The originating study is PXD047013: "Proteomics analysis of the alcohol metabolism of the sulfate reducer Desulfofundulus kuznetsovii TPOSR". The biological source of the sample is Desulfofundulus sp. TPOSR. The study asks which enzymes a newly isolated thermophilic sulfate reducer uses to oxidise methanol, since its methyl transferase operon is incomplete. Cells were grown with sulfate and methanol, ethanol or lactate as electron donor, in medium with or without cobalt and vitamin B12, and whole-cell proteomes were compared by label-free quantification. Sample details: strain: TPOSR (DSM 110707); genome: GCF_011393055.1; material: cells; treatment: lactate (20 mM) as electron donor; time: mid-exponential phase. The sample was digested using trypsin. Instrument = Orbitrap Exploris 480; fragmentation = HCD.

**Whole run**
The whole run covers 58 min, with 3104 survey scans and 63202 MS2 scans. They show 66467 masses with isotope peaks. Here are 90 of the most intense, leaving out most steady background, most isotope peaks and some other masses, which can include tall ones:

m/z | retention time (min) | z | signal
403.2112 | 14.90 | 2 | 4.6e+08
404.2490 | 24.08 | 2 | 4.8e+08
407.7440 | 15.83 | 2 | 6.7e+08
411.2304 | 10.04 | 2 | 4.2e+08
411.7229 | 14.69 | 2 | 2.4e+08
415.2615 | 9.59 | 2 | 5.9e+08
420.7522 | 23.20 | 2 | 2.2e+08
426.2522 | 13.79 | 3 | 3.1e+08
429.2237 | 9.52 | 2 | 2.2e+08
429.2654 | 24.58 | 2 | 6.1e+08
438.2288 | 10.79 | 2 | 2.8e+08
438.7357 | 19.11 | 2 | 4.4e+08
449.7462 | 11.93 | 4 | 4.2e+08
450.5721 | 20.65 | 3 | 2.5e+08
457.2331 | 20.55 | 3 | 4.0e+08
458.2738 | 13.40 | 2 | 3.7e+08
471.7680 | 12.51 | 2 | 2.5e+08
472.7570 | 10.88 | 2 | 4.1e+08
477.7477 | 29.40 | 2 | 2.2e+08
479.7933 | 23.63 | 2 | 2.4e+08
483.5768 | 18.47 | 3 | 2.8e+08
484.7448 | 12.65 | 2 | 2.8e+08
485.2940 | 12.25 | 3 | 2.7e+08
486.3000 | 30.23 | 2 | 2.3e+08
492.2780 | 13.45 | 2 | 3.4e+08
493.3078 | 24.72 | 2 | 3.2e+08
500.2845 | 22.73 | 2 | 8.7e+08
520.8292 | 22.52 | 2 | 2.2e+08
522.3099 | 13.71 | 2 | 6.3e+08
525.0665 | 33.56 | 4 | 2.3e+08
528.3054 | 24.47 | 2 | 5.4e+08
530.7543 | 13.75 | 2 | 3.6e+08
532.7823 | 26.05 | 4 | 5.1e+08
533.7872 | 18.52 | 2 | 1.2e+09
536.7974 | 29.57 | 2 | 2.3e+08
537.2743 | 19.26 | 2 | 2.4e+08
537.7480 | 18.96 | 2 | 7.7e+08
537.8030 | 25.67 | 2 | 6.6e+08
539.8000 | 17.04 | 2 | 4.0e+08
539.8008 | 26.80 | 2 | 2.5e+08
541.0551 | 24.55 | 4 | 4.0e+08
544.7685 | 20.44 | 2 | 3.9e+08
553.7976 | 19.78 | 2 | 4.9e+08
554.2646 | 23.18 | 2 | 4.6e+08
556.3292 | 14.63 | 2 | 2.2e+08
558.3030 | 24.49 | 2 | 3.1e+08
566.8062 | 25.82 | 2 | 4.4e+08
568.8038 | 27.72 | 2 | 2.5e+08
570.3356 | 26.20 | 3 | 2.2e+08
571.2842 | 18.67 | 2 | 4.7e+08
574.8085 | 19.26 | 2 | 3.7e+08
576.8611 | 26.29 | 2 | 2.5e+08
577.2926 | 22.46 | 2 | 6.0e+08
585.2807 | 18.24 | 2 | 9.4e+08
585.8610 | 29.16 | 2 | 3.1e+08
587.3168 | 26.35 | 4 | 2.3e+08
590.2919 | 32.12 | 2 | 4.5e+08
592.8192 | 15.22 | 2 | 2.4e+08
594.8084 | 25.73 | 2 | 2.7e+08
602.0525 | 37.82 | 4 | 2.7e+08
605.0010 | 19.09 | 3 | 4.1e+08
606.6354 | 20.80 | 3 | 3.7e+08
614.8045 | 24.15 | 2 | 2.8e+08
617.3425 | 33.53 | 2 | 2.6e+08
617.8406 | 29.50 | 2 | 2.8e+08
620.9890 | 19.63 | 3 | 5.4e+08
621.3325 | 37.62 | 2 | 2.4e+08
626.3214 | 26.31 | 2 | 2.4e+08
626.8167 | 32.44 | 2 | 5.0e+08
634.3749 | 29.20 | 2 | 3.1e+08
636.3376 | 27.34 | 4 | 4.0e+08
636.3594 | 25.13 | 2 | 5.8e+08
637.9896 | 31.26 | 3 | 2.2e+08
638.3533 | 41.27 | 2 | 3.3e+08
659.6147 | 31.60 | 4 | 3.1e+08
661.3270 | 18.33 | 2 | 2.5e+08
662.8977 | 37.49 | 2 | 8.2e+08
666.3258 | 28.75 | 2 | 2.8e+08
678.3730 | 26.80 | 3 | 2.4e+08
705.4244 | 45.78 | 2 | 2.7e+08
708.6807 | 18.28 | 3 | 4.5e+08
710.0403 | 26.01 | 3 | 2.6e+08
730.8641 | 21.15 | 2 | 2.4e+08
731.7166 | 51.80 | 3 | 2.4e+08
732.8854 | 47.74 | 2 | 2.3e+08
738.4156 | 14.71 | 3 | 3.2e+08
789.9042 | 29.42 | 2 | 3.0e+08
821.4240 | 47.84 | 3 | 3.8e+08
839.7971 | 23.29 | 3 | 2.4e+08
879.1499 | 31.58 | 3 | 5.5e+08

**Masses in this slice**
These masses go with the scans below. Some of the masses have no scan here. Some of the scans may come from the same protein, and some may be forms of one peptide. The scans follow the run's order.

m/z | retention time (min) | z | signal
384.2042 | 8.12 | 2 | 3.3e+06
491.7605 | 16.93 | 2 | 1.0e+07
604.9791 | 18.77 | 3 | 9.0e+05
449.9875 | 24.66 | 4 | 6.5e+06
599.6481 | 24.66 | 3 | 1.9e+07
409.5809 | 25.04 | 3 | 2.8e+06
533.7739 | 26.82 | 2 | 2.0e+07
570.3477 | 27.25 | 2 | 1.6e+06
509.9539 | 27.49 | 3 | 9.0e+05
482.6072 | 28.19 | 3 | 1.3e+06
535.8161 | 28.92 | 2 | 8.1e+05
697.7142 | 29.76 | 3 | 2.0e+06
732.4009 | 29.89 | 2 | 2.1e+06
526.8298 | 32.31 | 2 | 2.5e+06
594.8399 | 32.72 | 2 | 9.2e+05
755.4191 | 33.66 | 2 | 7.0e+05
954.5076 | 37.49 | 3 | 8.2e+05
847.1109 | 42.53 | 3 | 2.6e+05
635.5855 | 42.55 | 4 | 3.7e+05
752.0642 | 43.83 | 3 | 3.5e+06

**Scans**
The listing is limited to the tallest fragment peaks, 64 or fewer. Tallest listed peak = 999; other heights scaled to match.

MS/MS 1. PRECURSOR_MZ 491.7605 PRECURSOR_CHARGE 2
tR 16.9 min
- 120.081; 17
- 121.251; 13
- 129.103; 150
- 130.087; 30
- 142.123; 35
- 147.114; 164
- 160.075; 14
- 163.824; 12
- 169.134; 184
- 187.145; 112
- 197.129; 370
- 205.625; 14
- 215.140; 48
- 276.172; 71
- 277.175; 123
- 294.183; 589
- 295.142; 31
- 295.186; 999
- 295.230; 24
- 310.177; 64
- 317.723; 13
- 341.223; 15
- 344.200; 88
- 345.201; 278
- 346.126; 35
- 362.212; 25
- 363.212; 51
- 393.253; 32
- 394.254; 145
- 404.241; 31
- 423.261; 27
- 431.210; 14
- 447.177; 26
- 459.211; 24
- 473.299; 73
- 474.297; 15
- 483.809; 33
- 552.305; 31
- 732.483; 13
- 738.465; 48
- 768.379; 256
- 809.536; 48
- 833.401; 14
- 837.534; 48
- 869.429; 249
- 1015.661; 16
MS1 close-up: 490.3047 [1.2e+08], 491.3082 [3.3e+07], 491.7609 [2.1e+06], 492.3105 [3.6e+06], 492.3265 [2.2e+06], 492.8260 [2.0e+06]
Leading candidate: ITSEE[+14.0157]VYK
Assignment confidence: 60%
Protein: Cell shape-determining protein MreB (mreB, A0A1M6FJQ7, Desulfofundulus thermosubterraneus), if the peptide is right
Peak annotations:
129.103	y_1-18
130.087	y_1-17
147.114	y_1
187.145	a_2
197.129	b_2-18
215.140	b_2
310.177	y_2
431.210	b_4
459.211	internal-SEE[+14.0157]V
552.305	y_4
768.379	y_6
869.429	y_7

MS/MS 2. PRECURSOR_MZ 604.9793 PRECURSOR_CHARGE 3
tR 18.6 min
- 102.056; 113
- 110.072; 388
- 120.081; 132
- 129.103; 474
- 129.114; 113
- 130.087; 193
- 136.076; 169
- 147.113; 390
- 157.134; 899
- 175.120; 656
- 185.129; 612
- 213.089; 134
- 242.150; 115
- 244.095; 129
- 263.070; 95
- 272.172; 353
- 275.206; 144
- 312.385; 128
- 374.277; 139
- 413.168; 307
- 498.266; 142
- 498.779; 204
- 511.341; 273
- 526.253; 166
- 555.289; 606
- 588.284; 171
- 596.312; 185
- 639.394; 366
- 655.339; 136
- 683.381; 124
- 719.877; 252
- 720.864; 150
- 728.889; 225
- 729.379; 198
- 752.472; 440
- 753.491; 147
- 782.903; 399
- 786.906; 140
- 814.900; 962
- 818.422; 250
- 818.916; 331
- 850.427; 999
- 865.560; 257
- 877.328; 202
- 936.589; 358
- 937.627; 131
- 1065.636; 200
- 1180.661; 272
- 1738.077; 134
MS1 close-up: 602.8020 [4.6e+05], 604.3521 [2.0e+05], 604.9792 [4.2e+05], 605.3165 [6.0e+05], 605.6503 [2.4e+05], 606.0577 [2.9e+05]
Leading candidate: IAGDEM[+15.9949]DEAIIQHVKK
Assignment confidence: 99%
Protein: Cell shape-determining protein MreB (mreB, A0A1M6FJQ7, Desulfofundulus thermosubterraneus)
Peak annotations:
102.056	imm E
110.072	imm H
129.103	y_1-18
130.087	y_1-17
147.113	y_1
157.134	a_2
185.129	b_2
242.150	b_3
244.095	internal-AGD
263.070	internal-M[+15.9949]D
275.206	y_2
374.277	y_3
511.341	y_4
639.394	y_5
655.339	y_11-18^2
719.877	y_12-18^2
728.889	y_12^2
752.472	y_6
782.903	y_14-64^2
814.900	y_14^2
818.422	y_15-64^2
850.427	y_15^2
865.560	y_7
877.328	b_8
936.589	y_8
1065.636	y_9
1180.661	y_10

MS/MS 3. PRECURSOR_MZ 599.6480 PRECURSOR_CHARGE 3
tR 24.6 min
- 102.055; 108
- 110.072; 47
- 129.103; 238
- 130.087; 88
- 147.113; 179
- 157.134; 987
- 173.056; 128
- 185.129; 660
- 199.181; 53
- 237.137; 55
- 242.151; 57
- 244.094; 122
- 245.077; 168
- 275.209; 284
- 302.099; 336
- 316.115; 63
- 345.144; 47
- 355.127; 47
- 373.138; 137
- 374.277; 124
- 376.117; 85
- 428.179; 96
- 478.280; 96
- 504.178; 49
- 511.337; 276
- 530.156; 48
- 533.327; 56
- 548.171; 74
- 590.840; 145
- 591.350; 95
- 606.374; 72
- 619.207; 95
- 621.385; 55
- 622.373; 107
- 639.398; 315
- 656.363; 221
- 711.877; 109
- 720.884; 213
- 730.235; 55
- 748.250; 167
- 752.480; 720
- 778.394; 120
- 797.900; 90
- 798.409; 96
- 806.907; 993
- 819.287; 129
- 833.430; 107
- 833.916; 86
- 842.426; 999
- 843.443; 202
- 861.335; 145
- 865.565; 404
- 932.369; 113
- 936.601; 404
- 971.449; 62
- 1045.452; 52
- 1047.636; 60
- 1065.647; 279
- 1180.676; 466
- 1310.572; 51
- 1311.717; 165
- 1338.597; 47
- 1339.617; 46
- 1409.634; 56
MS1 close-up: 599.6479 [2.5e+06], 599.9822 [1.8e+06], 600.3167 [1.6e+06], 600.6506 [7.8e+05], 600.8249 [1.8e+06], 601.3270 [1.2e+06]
Against scan 2, this peptide measures about 15.99 Da lighter. The peaks in common include scan 2's y_3, y_4, y_5, y_6, y_7, y_8, y_9 and y_10. Moved by the same mass, divided by the ion's charge: that scan's b_8 to 861.335, y_12^2 to 720.884, y_14^2 to 806.907, y_15^2 to 842.426.
Leading candidate: IAGDEMDEAIIQHVKK
Assignment confidence: 99%
Protein: Cell shape-determining protein MreB (mreB, A0A1M6FJQ7, Desulfofundulus thermosubterraneus)
Peak annotations:
102.055	imm E
110.072	imm H
129.103	y_1-18
130.087	y_1-17
147.113	y_1
157.134	a_2
173.056	internal-GD
185.129	b_2
237.137	internal-HV
242.151	b_3
244.094	internal-AGD
245.077	internal-DE
275.209	y_2
302.099	internal-GDE
316.115	internal-DEA
373.138	internal-AGDE
374.277	y_3
376.117	internal-DEM
478.280	internal-IQHV
511.337	y_4
533.327	y_9^2
590.840	y_10^2
622.373	y_5-17
639.398	y_5
656.363	y_11^2
711.877	y_12-18^2
720.884	y_12^2
752.480	y_6
778.394	y_13^2
797.900	y_14-18^2
798.409	y_14-18^2 13C
806.907	y_14^2
833.916	y_15-17^2
842.426	y_15^2
861.335	b_8
865.565	y_7
932.369	b_9
936.601	y_8
1045.452	b_10
1047.636	y_9-18
1065.647	y_9
1180.676	y_10
1311.717	y_11

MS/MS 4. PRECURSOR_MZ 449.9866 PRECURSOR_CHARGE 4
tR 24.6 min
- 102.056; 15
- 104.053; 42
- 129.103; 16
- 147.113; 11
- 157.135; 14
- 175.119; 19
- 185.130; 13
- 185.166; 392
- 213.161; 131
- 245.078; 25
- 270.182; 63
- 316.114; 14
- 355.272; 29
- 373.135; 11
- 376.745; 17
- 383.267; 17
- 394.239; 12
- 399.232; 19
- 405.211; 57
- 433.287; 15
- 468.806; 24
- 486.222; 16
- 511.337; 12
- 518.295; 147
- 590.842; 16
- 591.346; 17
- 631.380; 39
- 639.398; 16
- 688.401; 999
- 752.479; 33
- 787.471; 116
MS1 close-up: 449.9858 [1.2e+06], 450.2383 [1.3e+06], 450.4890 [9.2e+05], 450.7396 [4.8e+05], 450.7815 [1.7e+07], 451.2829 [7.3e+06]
The same neutral mass as scan 3, at another charge and at about the same time. The peaks in common include scan 3's b_2, y_1, y_4, y_5, y_6 and y_10^2.
Leading candidate: IAGDEMDEAIIQHVKK
Assignment confidence: 90%
Protein: Cell shape-determining protein MreB (mreB, A0A1M6FJQ7, Desulfofundulus thermosubterraneus)
Peak annotations:
102.056	imm E
104.053	imm M
129.103	y_1-18
147.113	y_1
157.135	a_2
185.130	b_2
376.745	y_6^2
433.287	y_7^2
468.806	y_8^2
486.222	b_5
511.337	y_4
590.842	y_10^2
591.346	y_10^2 13C
639.398	y_5
752.479	y_6

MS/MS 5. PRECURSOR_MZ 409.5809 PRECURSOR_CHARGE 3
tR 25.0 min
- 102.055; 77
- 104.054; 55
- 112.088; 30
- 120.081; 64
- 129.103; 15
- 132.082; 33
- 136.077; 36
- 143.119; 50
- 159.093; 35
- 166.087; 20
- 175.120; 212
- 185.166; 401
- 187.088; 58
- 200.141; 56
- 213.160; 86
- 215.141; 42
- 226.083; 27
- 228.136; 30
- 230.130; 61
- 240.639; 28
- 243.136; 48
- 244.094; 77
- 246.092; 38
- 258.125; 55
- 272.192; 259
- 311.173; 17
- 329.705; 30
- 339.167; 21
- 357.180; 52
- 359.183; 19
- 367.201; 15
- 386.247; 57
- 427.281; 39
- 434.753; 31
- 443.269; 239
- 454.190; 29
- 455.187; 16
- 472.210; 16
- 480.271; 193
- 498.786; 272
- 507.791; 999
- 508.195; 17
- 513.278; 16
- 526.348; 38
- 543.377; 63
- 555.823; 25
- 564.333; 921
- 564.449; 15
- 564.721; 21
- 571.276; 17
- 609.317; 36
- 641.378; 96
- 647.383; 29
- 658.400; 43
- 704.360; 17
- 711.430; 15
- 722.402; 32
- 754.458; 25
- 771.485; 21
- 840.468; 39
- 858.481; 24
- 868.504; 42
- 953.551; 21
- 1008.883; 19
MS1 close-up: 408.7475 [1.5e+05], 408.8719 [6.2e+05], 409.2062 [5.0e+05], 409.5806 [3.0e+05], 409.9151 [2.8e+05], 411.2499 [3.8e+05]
Leading candidate: VLENIDVLRR
Assignment confidence: 99%
Protein: Cell shape-determining protein MreB (mreB, A0A1M6FJQ7, Desulfofundulus thermosubterraneus)
Peak annotations:
102.055	imm E
112.088	imm R-17
175.120	y_1
185.166	a_2
200.141	internal-NI-28
213.160	b_2
215.141	internal-LE-28
226.083	internal-EN-18
228.136	internal-NI
243.136	internal-LE
244.094	internal-EN
272.192	y_4^2
329.705	y_5^2
339.167	internal-LEN-18
357.180	internal-LEN
386.247	y_6^2
427.281	y_3-17
434.753	y_7-17^2
443.269	y_7^2
472.210	internal-ENID
498.786	y_8-18^2
507.791	y_8^2
526.348	y_4-17
543.377	y_4
555.823	y_9-17^2
564.333	y_9^2
641.378	y_5-17
658.400	y_5
754.458	y_6-17
771.485	y_6
868.504	y_7-17

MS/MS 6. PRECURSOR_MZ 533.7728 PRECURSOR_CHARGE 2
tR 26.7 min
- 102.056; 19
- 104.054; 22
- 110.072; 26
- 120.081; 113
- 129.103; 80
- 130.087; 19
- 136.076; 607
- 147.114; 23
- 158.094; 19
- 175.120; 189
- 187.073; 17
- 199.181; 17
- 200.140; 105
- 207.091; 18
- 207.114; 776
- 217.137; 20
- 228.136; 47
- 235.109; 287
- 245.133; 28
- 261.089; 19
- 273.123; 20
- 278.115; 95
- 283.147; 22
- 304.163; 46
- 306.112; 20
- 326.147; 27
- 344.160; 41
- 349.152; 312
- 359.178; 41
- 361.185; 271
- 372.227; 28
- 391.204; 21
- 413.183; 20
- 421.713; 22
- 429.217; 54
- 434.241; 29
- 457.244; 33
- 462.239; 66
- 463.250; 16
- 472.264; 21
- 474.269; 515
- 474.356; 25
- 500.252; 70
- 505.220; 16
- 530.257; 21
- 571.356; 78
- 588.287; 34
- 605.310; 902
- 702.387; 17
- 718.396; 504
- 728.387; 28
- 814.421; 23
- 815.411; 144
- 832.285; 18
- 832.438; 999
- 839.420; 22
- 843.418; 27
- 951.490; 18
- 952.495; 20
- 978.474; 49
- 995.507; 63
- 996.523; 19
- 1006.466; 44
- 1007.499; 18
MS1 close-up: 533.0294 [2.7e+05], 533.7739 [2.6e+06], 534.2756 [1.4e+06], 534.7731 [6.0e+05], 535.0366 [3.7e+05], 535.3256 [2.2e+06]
Leading candidate: AYNLMIGER
Assignment confidence: 99%
Protein: Cell shape-determining protein MreB (mreB, A0A1M6FJQ7, Desulfofundulus thermosubterraneus)
Peak annotations:
102.056	imm E
104.054	imm M
136.076	imm Y
158.094	y_1-17
175.120	y_1
187.073	internal-GE
200.140	internal-NL-28
207.114	a_2
217.137	internal-LM-28
228.136	internal-NL
235.109	b_2
245.133	internal-LM
278.115	internal-YN
304.163	y_2
344.160	y_3-17
349.152	b_3
359.178	internal-NLM
361.185	y_3
434.241	a_4
457.244	y_4-17
462.239	b_4
472.264	internal-NLMI
474.269	y_4
588.287	y_5-17
605.310	y_5
718.396	y_6
814.421	y_7-18
815.411	y_7-17
832.438	y_7
978.474	y_8-17
995.507	y_8

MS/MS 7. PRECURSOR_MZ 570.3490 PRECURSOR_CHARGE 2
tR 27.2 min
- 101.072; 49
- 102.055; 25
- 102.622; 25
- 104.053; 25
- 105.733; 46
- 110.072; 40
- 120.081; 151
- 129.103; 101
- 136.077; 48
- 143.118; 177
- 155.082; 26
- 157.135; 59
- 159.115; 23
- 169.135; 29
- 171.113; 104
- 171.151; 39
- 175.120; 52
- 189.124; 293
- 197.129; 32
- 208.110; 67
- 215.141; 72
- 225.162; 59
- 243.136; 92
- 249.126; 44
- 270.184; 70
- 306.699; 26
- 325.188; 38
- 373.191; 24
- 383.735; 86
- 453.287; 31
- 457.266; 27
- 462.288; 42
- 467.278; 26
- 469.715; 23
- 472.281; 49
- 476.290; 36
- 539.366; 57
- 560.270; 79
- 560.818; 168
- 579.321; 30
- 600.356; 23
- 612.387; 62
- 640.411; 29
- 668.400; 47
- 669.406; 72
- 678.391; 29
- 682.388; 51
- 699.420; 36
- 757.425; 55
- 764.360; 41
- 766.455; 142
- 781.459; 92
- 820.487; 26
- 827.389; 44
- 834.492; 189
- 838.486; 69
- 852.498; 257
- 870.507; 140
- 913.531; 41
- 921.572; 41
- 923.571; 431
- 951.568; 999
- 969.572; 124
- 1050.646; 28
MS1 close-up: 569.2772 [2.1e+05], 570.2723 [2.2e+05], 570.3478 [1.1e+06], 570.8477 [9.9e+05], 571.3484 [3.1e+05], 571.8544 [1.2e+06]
Leading candidate: GIVLREPSVVA
Assignment confidence: 90%
Protein: Cell shape-determining protein MreB (mreB, A0A1M6FJQ7, Desulfofundulus thermosubterraneus)
Peak annotations:
102.055	imm E
143.118	a_2
171.113	b_2
189.124	y_2
270.184	b_3
467.278	b_9-18^2
472.281	y_5
476.290	b_9^2
539.366	b_5
668.400	b_6
757.425	y_7
834.492	b_8-18
852.498	b_8
870.507	y_8
923.571	a_9
951.568	b_9
969.572	y_9
1050.646	b_10

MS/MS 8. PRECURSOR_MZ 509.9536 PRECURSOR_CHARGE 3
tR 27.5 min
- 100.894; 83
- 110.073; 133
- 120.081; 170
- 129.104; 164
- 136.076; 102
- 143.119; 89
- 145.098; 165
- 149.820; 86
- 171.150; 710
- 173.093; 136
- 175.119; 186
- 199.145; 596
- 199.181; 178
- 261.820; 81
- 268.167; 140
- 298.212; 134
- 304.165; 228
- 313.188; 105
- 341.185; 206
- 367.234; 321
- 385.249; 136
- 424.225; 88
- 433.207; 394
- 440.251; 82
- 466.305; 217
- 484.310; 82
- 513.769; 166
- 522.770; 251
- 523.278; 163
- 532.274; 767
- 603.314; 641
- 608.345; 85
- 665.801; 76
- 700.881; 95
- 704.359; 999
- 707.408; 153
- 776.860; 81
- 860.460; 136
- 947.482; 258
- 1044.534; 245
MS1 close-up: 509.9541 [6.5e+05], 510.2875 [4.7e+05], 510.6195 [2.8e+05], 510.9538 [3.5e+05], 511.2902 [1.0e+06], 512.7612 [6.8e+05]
Leading candidate: VVVSVPSGVTAVEER
Assignment confidence: 99%
Protein: a variant or close relative of Cell shape-determining protein MreB (mreB, A0A1M6FJQ7, Desulfofundulus thermosubterraneus)
Peak annotations:
145.098	internal-TA-28
171.150	a_2
173.093	internal-TA
175.119	y_1
199.145	b_2
298.212	b_3
304.165	y_2
341.185	internal-VPSG
367.234	b_4-18
385.249	b_4
433.207	y_3
466.305	b_5-18
484.310	b_5
513.769	y_10-18^2
522.770	y_10^2
532.274	y_4
603.314	y_5
704.359	y_6
707.408	b_8-18
860.460	y_8
947.482	y_9
1044.534	y_10

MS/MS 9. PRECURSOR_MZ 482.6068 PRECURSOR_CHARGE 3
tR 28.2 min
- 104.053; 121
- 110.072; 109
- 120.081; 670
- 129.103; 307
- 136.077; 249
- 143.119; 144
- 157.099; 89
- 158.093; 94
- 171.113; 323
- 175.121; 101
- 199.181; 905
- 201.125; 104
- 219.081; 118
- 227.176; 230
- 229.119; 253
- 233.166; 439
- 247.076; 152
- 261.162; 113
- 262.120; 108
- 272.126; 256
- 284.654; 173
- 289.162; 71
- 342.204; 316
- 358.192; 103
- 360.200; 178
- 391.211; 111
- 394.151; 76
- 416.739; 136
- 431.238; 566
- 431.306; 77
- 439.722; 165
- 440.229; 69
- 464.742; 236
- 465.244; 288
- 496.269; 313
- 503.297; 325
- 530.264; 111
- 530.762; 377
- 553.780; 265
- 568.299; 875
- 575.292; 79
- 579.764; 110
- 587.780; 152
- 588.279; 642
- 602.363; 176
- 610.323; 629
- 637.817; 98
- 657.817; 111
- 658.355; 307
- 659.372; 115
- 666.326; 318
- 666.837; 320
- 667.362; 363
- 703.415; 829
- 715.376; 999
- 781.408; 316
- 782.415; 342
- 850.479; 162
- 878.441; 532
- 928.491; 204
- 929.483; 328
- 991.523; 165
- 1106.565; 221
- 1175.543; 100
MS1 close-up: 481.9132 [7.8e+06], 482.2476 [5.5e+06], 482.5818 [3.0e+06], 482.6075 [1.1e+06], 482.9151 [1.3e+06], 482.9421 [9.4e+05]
Leading candidate: IILDLYGPEREK
Assignment confidence: 99%
Protein: Putative ABC transport system ATP-binding protein (SAMN02745219_02678, A0A1M6JRC8, Desulfofundulus thermosubterraneus)
Peak annotations:
129.103	y_1-18
136.077	imm Y
199.181	a_2
227.176	b_2
342.204	internal-ILD
358.192	y_6^2
439.722	y_7^2
440.229	internal-GPER
496.269	y_8^2
553.780	y_9^2
610.323	y_10^2
658.355	y_5
715.376	y_6
878.441	y_7
991.523	y_8

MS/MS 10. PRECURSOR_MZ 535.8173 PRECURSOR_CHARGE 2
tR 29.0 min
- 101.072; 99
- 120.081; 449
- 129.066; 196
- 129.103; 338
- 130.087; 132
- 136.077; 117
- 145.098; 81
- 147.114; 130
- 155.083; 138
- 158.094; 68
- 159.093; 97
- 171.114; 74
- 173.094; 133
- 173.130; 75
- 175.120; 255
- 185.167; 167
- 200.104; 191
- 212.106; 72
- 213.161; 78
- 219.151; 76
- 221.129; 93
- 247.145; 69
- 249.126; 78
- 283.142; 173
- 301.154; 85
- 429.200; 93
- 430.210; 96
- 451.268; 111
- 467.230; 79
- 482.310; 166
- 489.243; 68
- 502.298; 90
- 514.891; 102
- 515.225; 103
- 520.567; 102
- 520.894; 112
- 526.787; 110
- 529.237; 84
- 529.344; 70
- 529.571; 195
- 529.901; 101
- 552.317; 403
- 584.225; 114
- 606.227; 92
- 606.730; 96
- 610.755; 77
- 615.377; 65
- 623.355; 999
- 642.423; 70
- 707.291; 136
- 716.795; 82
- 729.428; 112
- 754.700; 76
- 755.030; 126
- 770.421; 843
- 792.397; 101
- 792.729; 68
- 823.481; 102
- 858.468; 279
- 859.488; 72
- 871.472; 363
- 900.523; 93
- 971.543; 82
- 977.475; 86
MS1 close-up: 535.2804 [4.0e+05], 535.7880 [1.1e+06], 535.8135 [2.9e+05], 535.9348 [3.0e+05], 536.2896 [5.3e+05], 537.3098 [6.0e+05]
Against scan 5, this peptide measures about 156.10 Da lighter. Shared peaks include that scan's b_2 and y_1. Shifted by that mass: that scan's y_5 to 502.298 (y_4 here), y_6 to 615.377 (y_5 here).
Leading candidate: VLENIDVLR
Assignment confidence: 90%
Protein: Cell shape-determining protein MreB (mreB, A0A1M6FJQ7, Desulfofundulus thermosubterraneus)
Peak annotations:
158.094	y_1-17
175.120	y_1
185.167	a_2
213.161	b_2
502.298	y_4
615.377	y_5
729.428	y_6
858.468	y_7
971.543	y_8

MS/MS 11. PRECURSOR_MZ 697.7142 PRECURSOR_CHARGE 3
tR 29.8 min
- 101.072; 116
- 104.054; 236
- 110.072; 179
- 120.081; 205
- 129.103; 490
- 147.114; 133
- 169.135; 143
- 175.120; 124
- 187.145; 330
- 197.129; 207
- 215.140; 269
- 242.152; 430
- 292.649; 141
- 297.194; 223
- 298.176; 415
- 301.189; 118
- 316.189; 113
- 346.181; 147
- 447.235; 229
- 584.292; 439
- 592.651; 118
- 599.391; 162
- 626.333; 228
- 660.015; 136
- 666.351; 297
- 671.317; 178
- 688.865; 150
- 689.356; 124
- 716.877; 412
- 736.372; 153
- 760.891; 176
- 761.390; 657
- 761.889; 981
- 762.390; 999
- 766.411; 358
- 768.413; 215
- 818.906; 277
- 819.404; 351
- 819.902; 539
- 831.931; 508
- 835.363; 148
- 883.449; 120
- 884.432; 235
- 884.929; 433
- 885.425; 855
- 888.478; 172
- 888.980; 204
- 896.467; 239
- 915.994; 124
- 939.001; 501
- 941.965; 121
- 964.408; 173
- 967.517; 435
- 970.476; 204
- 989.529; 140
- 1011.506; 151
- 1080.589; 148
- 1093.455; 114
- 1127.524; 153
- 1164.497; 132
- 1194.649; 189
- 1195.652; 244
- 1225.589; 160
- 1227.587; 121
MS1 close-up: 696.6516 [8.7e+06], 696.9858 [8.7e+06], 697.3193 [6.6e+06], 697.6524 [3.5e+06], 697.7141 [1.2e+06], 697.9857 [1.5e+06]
Leading candidate: LTTLMVTHNLAQALHTGNR
Assignment confidence: 99%
Protein: Putative ABC transport system ATP-binding protein (SAMN02745219_02678, A0A1M6JRC8, Desulfofundulus thermosubterraneus)
Peak annotations:
101.072	imm Q
104.054	imm M
110.072	imm H
175.120	y_1
187.145	a_2
197.129	b_2-18
215.140	b_2
292.649	y_5^2
298.176	b_3-18
316.189	b_3
346.181	y_3
447.235	y_4
584.292	y_5
592.651	y_16^3
626.333	y_17^3
660.015	y_18^3
666.351	y_12^2
688.865	b_13-18^2
689.356	b_13-17^2
716.877	y_13^2
766.411	y_14^2
768.413	y_7
831.931	y_15^2
888.478	y_16^2
888.980	y_16^2 13C
896.467	y_8
939.001	y_17^2
967.517	y_9
989.529	y_18^2
1080.589	y_10
1194.649	y_11
1195.652	b_11

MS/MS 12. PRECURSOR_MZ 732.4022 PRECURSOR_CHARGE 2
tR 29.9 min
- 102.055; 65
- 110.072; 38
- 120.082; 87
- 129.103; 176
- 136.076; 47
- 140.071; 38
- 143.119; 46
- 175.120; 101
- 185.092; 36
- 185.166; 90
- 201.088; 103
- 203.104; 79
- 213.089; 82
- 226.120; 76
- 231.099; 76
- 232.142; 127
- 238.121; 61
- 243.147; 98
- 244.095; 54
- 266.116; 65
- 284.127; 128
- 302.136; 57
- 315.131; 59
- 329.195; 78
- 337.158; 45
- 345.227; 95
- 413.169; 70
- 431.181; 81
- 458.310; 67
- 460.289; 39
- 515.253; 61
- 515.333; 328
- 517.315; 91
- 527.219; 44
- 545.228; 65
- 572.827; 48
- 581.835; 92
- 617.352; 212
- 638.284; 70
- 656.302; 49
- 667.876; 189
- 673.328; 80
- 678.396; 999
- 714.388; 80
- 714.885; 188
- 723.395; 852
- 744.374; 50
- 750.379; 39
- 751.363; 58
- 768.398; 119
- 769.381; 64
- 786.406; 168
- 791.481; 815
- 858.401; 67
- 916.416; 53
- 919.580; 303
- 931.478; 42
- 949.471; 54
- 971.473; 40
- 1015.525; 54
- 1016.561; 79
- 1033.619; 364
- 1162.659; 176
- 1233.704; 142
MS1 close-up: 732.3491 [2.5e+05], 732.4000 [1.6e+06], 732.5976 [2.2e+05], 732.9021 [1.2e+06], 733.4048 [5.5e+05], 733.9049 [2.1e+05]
Leading candidate: ETAENKIYGLLGR
Assignment confidence: 99%
Protein: tRNA-2-methylthio-N(6)-dimethylallyladenosine synthase (miaB, A0A1M6BN26, Desulfofundulus thermosubterraneus)
Peak annotations:
102.055	a_1
136.076	imm Y
175.120	y_1
201.088	internal-AE
203.104	a_2
213.089	b_2-18
231.099	b_2
232.142	y_2
243.147	internal-NK
244.095	internal-EN
284.127	b_3-18
302.136	b_3
315.131	internal-AEN
337.158	b_6^2
345.227	y_3
413.169	b_4-18
431.181	b_4
458.310	y_4
460.289	y_8^2
515.333	y_5
517.315	y_9^2
527.219	b_5-18
545.228	b_5
572.827	y_10-18^2
581.835	y_10^2
617.352	y_11^2
667.876	y_12^2
678.396	y_6
723.395	precursor-18^2
768.398	b_7-18
769.381	b_7-17
786.406	b_7
791.481	y_7
919.580	y_8
949.471	b_8
1033.619	y_9
1162.659	y_10
1233.704	y_11

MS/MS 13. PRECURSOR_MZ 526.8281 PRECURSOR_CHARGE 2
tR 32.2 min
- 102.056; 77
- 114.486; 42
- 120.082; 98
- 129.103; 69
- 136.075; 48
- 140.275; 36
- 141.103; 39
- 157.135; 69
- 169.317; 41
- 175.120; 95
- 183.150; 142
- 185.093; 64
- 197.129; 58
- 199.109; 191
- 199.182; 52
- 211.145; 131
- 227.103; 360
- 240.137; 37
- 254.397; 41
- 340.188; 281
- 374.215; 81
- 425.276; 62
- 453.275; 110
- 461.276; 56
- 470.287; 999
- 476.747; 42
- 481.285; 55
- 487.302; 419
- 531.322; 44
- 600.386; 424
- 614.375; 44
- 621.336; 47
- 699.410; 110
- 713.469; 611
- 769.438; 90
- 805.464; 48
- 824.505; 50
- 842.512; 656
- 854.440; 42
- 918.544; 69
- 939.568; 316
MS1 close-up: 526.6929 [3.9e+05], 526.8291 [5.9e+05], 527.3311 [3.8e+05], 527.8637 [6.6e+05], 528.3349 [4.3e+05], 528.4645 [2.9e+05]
Leading candidate: LPELLLQAR
Assignment confidence: 99%
Protein: tRNA-2-methylthio-N(6)-dimethylallyladenosine synthase (miaB, A0A1M6BN26, Desulfofundulus thermosubterraneus)
Peak annotations:
102.056	imm E
175.120	y_1
183.150	a_2
199.109	internal-PE-28
211.145	b_2
227.103	internal-PE
340.188	b_3
374.215	y_3
425.276	a_4
453.275	b_4
470.287	y_8^2
487.302	y_4
600.386	y_5
713.469	y_6
824.505	y_7-18
842.512	y_7
939.568	y_8

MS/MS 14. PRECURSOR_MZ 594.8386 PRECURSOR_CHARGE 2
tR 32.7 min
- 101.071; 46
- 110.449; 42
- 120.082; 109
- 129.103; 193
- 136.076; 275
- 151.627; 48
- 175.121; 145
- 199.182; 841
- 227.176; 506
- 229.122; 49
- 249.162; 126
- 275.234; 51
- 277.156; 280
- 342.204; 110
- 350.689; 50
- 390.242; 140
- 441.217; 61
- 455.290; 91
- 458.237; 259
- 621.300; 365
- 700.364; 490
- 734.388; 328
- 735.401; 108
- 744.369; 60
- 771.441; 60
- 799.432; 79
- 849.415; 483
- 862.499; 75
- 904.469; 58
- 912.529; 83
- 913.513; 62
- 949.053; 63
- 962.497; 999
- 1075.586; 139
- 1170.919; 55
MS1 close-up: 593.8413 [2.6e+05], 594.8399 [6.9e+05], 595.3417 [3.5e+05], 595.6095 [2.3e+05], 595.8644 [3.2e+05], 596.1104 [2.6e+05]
Against scan 9, this peptide measures about 257.14 Da lighter. Recurring here: that scan's b_2. Shifted by that mass: scan 9's y_6 to 458.237 (y_4 here), y_7 to 621.300 (y_5 here), y_8 to 734.388 (y_6 here).
Leading candidate: IILDLYGPER
Assignment confidence: 99%
Protein: Putative ABC transport system ATP-binding protein (SAMN02745219_02678, A0A1M6JRC8, Desulfofundulus thermosubterraneus)
Peak annotations:
136.076	imm Y
175.121	y_1
199.182	a_2
227.176	b_2
229.122	internal-LD
249.162	internal-LY-28
277.156	internal-LY
342.204	internal-ILD
441.217	y_4-17
455.290	b_4
458.237	y_4
621.300	y_5
734.388	y_6
849.415	y_7
962.497	y_8
1075.586	y_9

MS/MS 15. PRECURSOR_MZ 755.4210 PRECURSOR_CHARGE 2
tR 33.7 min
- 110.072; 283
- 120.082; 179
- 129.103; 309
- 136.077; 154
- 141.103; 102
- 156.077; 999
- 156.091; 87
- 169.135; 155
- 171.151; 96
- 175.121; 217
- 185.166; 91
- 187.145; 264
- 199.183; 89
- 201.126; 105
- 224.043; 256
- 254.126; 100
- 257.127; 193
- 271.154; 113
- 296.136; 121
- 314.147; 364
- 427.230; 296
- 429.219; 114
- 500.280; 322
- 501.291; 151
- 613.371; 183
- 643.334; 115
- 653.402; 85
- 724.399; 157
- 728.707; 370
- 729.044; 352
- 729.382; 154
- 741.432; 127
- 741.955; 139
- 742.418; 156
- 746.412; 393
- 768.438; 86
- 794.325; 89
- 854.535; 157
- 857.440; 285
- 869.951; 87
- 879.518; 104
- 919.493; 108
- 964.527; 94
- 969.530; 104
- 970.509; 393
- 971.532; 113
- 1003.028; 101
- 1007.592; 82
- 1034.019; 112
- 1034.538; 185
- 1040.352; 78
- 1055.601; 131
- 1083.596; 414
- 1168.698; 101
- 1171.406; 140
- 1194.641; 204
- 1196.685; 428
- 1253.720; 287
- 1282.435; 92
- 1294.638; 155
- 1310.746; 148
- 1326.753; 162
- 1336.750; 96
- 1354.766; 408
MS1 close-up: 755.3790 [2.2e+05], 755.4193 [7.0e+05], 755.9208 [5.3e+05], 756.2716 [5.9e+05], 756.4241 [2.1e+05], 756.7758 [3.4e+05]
Leading candidate: NRFPQVDLILGTH
Assignment confidence: 90%
Protein: tRNA-2-methylthio-N(6)-dimethylallyladenosine synthase (miaB, A0A1M6BN26, Desulfofundulus thermosubterraneus)
Peak annotations:
110.072	imm H
120.082	imm F
156.077	y_1
254.126	b_2-17
257.127	y_2
271.154	b_2
296.136	y_3-18
314.147	y_3
427.230	y_4
429.219	b_7^2
643.334	b_5
653.402	y_6
724.399	b_6-18
742.418	b_6
746.412	precursor-18^2
768.438	y_7
857.440	b_7
970.509	b_8
1055.601	a_9
1083.596	b_9
1196.685	b_10
1253.720	b_11
1326.753	a_12
1336.750	b_12-18
1354.766	b_12

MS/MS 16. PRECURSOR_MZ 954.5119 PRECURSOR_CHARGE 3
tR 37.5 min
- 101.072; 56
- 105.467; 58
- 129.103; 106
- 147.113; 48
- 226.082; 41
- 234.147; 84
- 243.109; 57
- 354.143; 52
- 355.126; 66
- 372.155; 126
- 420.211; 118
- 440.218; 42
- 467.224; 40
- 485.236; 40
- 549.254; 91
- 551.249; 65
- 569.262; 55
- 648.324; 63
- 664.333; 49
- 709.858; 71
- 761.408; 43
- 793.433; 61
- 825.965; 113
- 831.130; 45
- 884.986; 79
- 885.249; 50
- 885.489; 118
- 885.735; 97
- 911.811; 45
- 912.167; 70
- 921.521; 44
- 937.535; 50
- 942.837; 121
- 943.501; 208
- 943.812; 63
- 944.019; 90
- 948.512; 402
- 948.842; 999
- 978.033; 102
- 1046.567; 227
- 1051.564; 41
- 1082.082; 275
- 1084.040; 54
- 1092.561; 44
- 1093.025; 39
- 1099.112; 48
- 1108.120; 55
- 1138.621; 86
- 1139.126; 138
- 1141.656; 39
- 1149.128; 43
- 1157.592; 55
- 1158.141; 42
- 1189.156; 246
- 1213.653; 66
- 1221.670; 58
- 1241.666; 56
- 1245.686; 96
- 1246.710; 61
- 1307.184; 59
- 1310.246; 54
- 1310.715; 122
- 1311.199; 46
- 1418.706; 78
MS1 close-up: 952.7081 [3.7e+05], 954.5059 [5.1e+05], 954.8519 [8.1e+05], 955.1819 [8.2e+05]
Leading candidate: QNEITLAHNQALVGRVEQVLVEGESK
Assignment confidence: 99%
Protein: tRNA-2-methylthio-N(6)-dimethylallyladenosine synthase (miaB, A0A1M6BN26, Desulfofundulus thermosubterraneus)
Peak annotations:
101.072	a_1
129.103	y_1-18
147.113	y_1
226.082	b_2-17
234.147	y_2
243.109	b_2
354.143	b_3-18
355.126	b_3-17
372.155	b_3
420.211	y_4
467.224	b_4-18
485.236	b_4
549.254	y_5
569.262	b_5-17
648.324	y_6
761.408	y_7
948.512	precursor-18^3
948.842	precursor-17^3
978.033	y_18^2
1046.567	y_19^2
1082.082	y_20^2
1138.621	y_21^2
1139.126	y_21^2 13C
1189.156	y_22^2
1221.670	b_22^2
1241.666	b_23-17^2
1245.686	y_23^2

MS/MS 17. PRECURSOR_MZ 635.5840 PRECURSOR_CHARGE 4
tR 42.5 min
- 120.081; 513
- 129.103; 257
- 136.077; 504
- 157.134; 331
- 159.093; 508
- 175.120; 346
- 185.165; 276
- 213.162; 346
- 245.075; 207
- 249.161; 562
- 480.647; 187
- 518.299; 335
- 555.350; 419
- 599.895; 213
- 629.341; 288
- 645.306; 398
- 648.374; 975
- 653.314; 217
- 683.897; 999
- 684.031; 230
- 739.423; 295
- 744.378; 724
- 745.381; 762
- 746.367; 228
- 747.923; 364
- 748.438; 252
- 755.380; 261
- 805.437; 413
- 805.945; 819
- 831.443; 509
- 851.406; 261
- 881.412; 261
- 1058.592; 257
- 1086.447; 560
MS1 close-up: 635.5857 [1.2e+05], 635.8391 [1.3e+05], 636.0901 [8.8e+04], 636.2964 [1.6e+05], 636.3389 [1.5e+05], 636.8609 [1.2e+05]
Leading candidate: ERVMEVWDQAGEIVENLPIRR
Assignment confidence: 90%
Protein: tRNA-2-methylthio-N(6)-dimethylallyladenosine synthase (miaB, A0A1M6BN26, Desulfofundulus thermosubterraneus)
Peak annotations:
159.093	imm W
175.120	y_1
555.350	y_9^2
645.306	b_5
648.374	y_11^2
683.897	y_12^2
739.423	y_13-17^2
744.378	b_6
747.923	y_13^2
805.437	y_14^2

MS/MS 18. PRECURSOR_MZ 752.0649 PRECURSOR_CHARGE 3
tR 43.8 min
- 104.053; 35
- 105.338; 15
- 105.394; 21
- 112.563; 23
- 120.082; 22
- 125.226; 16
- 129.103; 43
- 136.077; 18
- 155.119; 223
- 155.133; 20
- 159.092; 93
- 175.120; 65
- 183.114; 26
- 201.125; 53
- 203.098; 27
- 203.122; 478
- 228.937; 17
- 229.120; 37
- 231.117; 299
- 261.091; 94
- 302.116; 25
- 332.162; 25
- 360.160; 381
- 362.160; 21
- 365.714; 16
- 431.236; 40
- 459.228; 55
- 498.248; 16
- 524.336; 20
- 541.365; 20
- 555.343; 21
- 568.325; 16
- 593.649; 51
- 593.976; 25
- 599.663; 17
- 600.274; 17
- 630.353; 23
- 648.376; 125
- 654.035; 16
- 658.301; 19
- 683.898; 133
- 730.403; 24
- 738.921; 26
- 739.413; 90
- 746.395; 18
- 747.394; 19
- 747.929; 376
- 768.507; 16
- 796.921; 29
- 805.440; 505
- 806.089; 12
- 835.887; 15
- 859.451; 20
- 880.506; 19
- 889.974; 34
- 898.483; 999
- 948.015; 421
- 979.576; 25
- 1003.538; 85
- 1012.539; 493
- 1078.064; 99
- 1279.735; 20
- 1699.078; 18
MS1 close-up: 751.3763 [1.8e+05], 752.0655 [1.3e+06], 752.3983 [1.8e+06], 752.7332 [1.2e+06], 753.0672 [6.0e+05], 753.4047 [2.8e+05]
Against scan 17, this peptide measures about 285.13 Da lighter. The peaks in common include that scan's y_1, y_9^2, y_11^2, y_12^2, y_13^2 and y_14^2.
Leading candidate: VMEVWDQAGEIVENLPIRR
Assignment confidence: 99%
Protein: tRNA-2-methylthio-N(6)-dimethylallyladenosine synthase (miaB, A0A1M6BN26, Desulfofundulus thermosubterraneus)
Peak annotations:
104.053	imm M
159.092	imm W
175.120	y_1
201.125	internal-EV-28
203.122	a_2
229.120	internal-EV
231.117	b_2
261.091	internal-ME
302.116	internal-WD
332.162	a_3
360.160	b_3
431.236	a_4
459.228	b_4
524.336	y_4-17
541.365	y_4
555.343	y_9^2
648.376	y_11^2
683.898	y_12^2
738.921	y_13-18^2
739.413	y_13-17^2
746.395	precursor-17^3
747.929	y_13^2
796.921	y_14-17^2
805.440	y_14^2
880.506	y_7-17
889.974	y_15-17^2
898.483	y_15^2
948.015	y_16^2
979.576	y_8-17
1003.538	y_17-18^2
1012.539	y_17^2
1078.064	y_18^2

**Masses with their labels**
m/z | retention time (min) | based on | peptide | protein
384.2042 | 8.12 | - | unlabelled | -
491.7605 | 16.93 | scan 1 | ITSEE[+14.0157]VYK (uncertain) | mreB, if the peptide is right
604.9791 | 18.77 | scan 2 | IAGDEM[+15.9949]DEAIIQHVKK | mreB
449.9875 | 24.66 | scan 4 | IAGDEMDEAIIQHVKK | mreB
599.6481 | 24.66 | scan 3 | IAGDEMDEAIIQHVKK | mreB
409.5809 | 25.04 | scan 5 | VLENIDVLRR | mreB
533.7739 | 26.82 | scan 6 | AYNLMIGER | mreB
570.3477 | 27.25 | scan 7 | GIVLREPSVVA | mreB
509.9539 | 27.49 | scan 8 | VVVSVPSGVTAVEER | a variant or close relative of mreB
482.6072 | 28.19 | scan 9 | IILDLYGPEREK | Putative ABC transport system ATP-binding protein (A0A1M6JRC8)
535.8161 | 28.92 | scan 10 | VLENIDVLR | mreB
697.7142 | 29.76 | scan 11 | LTTLMVTHNLAQALHTGNR | Putative ABC transport system ATP-binding protein (A0A1M6JRC8)
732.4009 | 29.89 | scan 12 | ETAENKIYGLLGR | miaB
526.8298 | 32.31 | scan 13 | LPELLLQAR | miaB
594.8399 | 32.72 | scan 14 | IILDLYGPER | Putative ABC transport system ATP-binding protein (A0A1M6JRC8)
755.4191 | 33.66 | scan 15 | NRFPQVDLILGTH | miaB
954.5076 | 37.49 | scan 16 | QNEITLAHNQALVGRVEQVLVEGESK | miaB
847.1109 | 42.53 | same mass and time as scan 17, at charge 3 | ERVMEVWDQAGEIVENLPIRR | miaB
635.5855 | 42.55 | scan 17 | ERVMEVWDQAGEIVENLPIRR | miaB
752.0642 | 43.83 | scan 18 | VMEVWDQAGEIVENLPIRR | miaB

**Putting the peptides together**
- Scans 2, 3, 4, 5, 6, 7, 8 and 10: 6 peptides of Cell shape-determining protein MreB (mreB, A0A1M6FJQ7, Desulfofundulus thermosubterraneus) or of its close relatives. Scan 1 may belong here too.
- Scans 9, 11 and 14: 3 peptides of Putative ABC transport system ATP-binding protein (SAMN02745219_02678, A0A1M6JRC8, Desulfofundulus thermosubterraneus). These scans cover residues 200-218 and 227-238 of its 266 residues.
- Scans 12, 13, 15, 16, 17 and 18: 6 peptides of tRNA-2-methylthio-N(6)-dimethylallyladenosine synthase (miaB, A0A1M6BN26, Desulfofundulus thermosubterraneus). These scans cover residues 55-67, 99-111, 116-124, 128-148 and 372-397 of its 446 residues.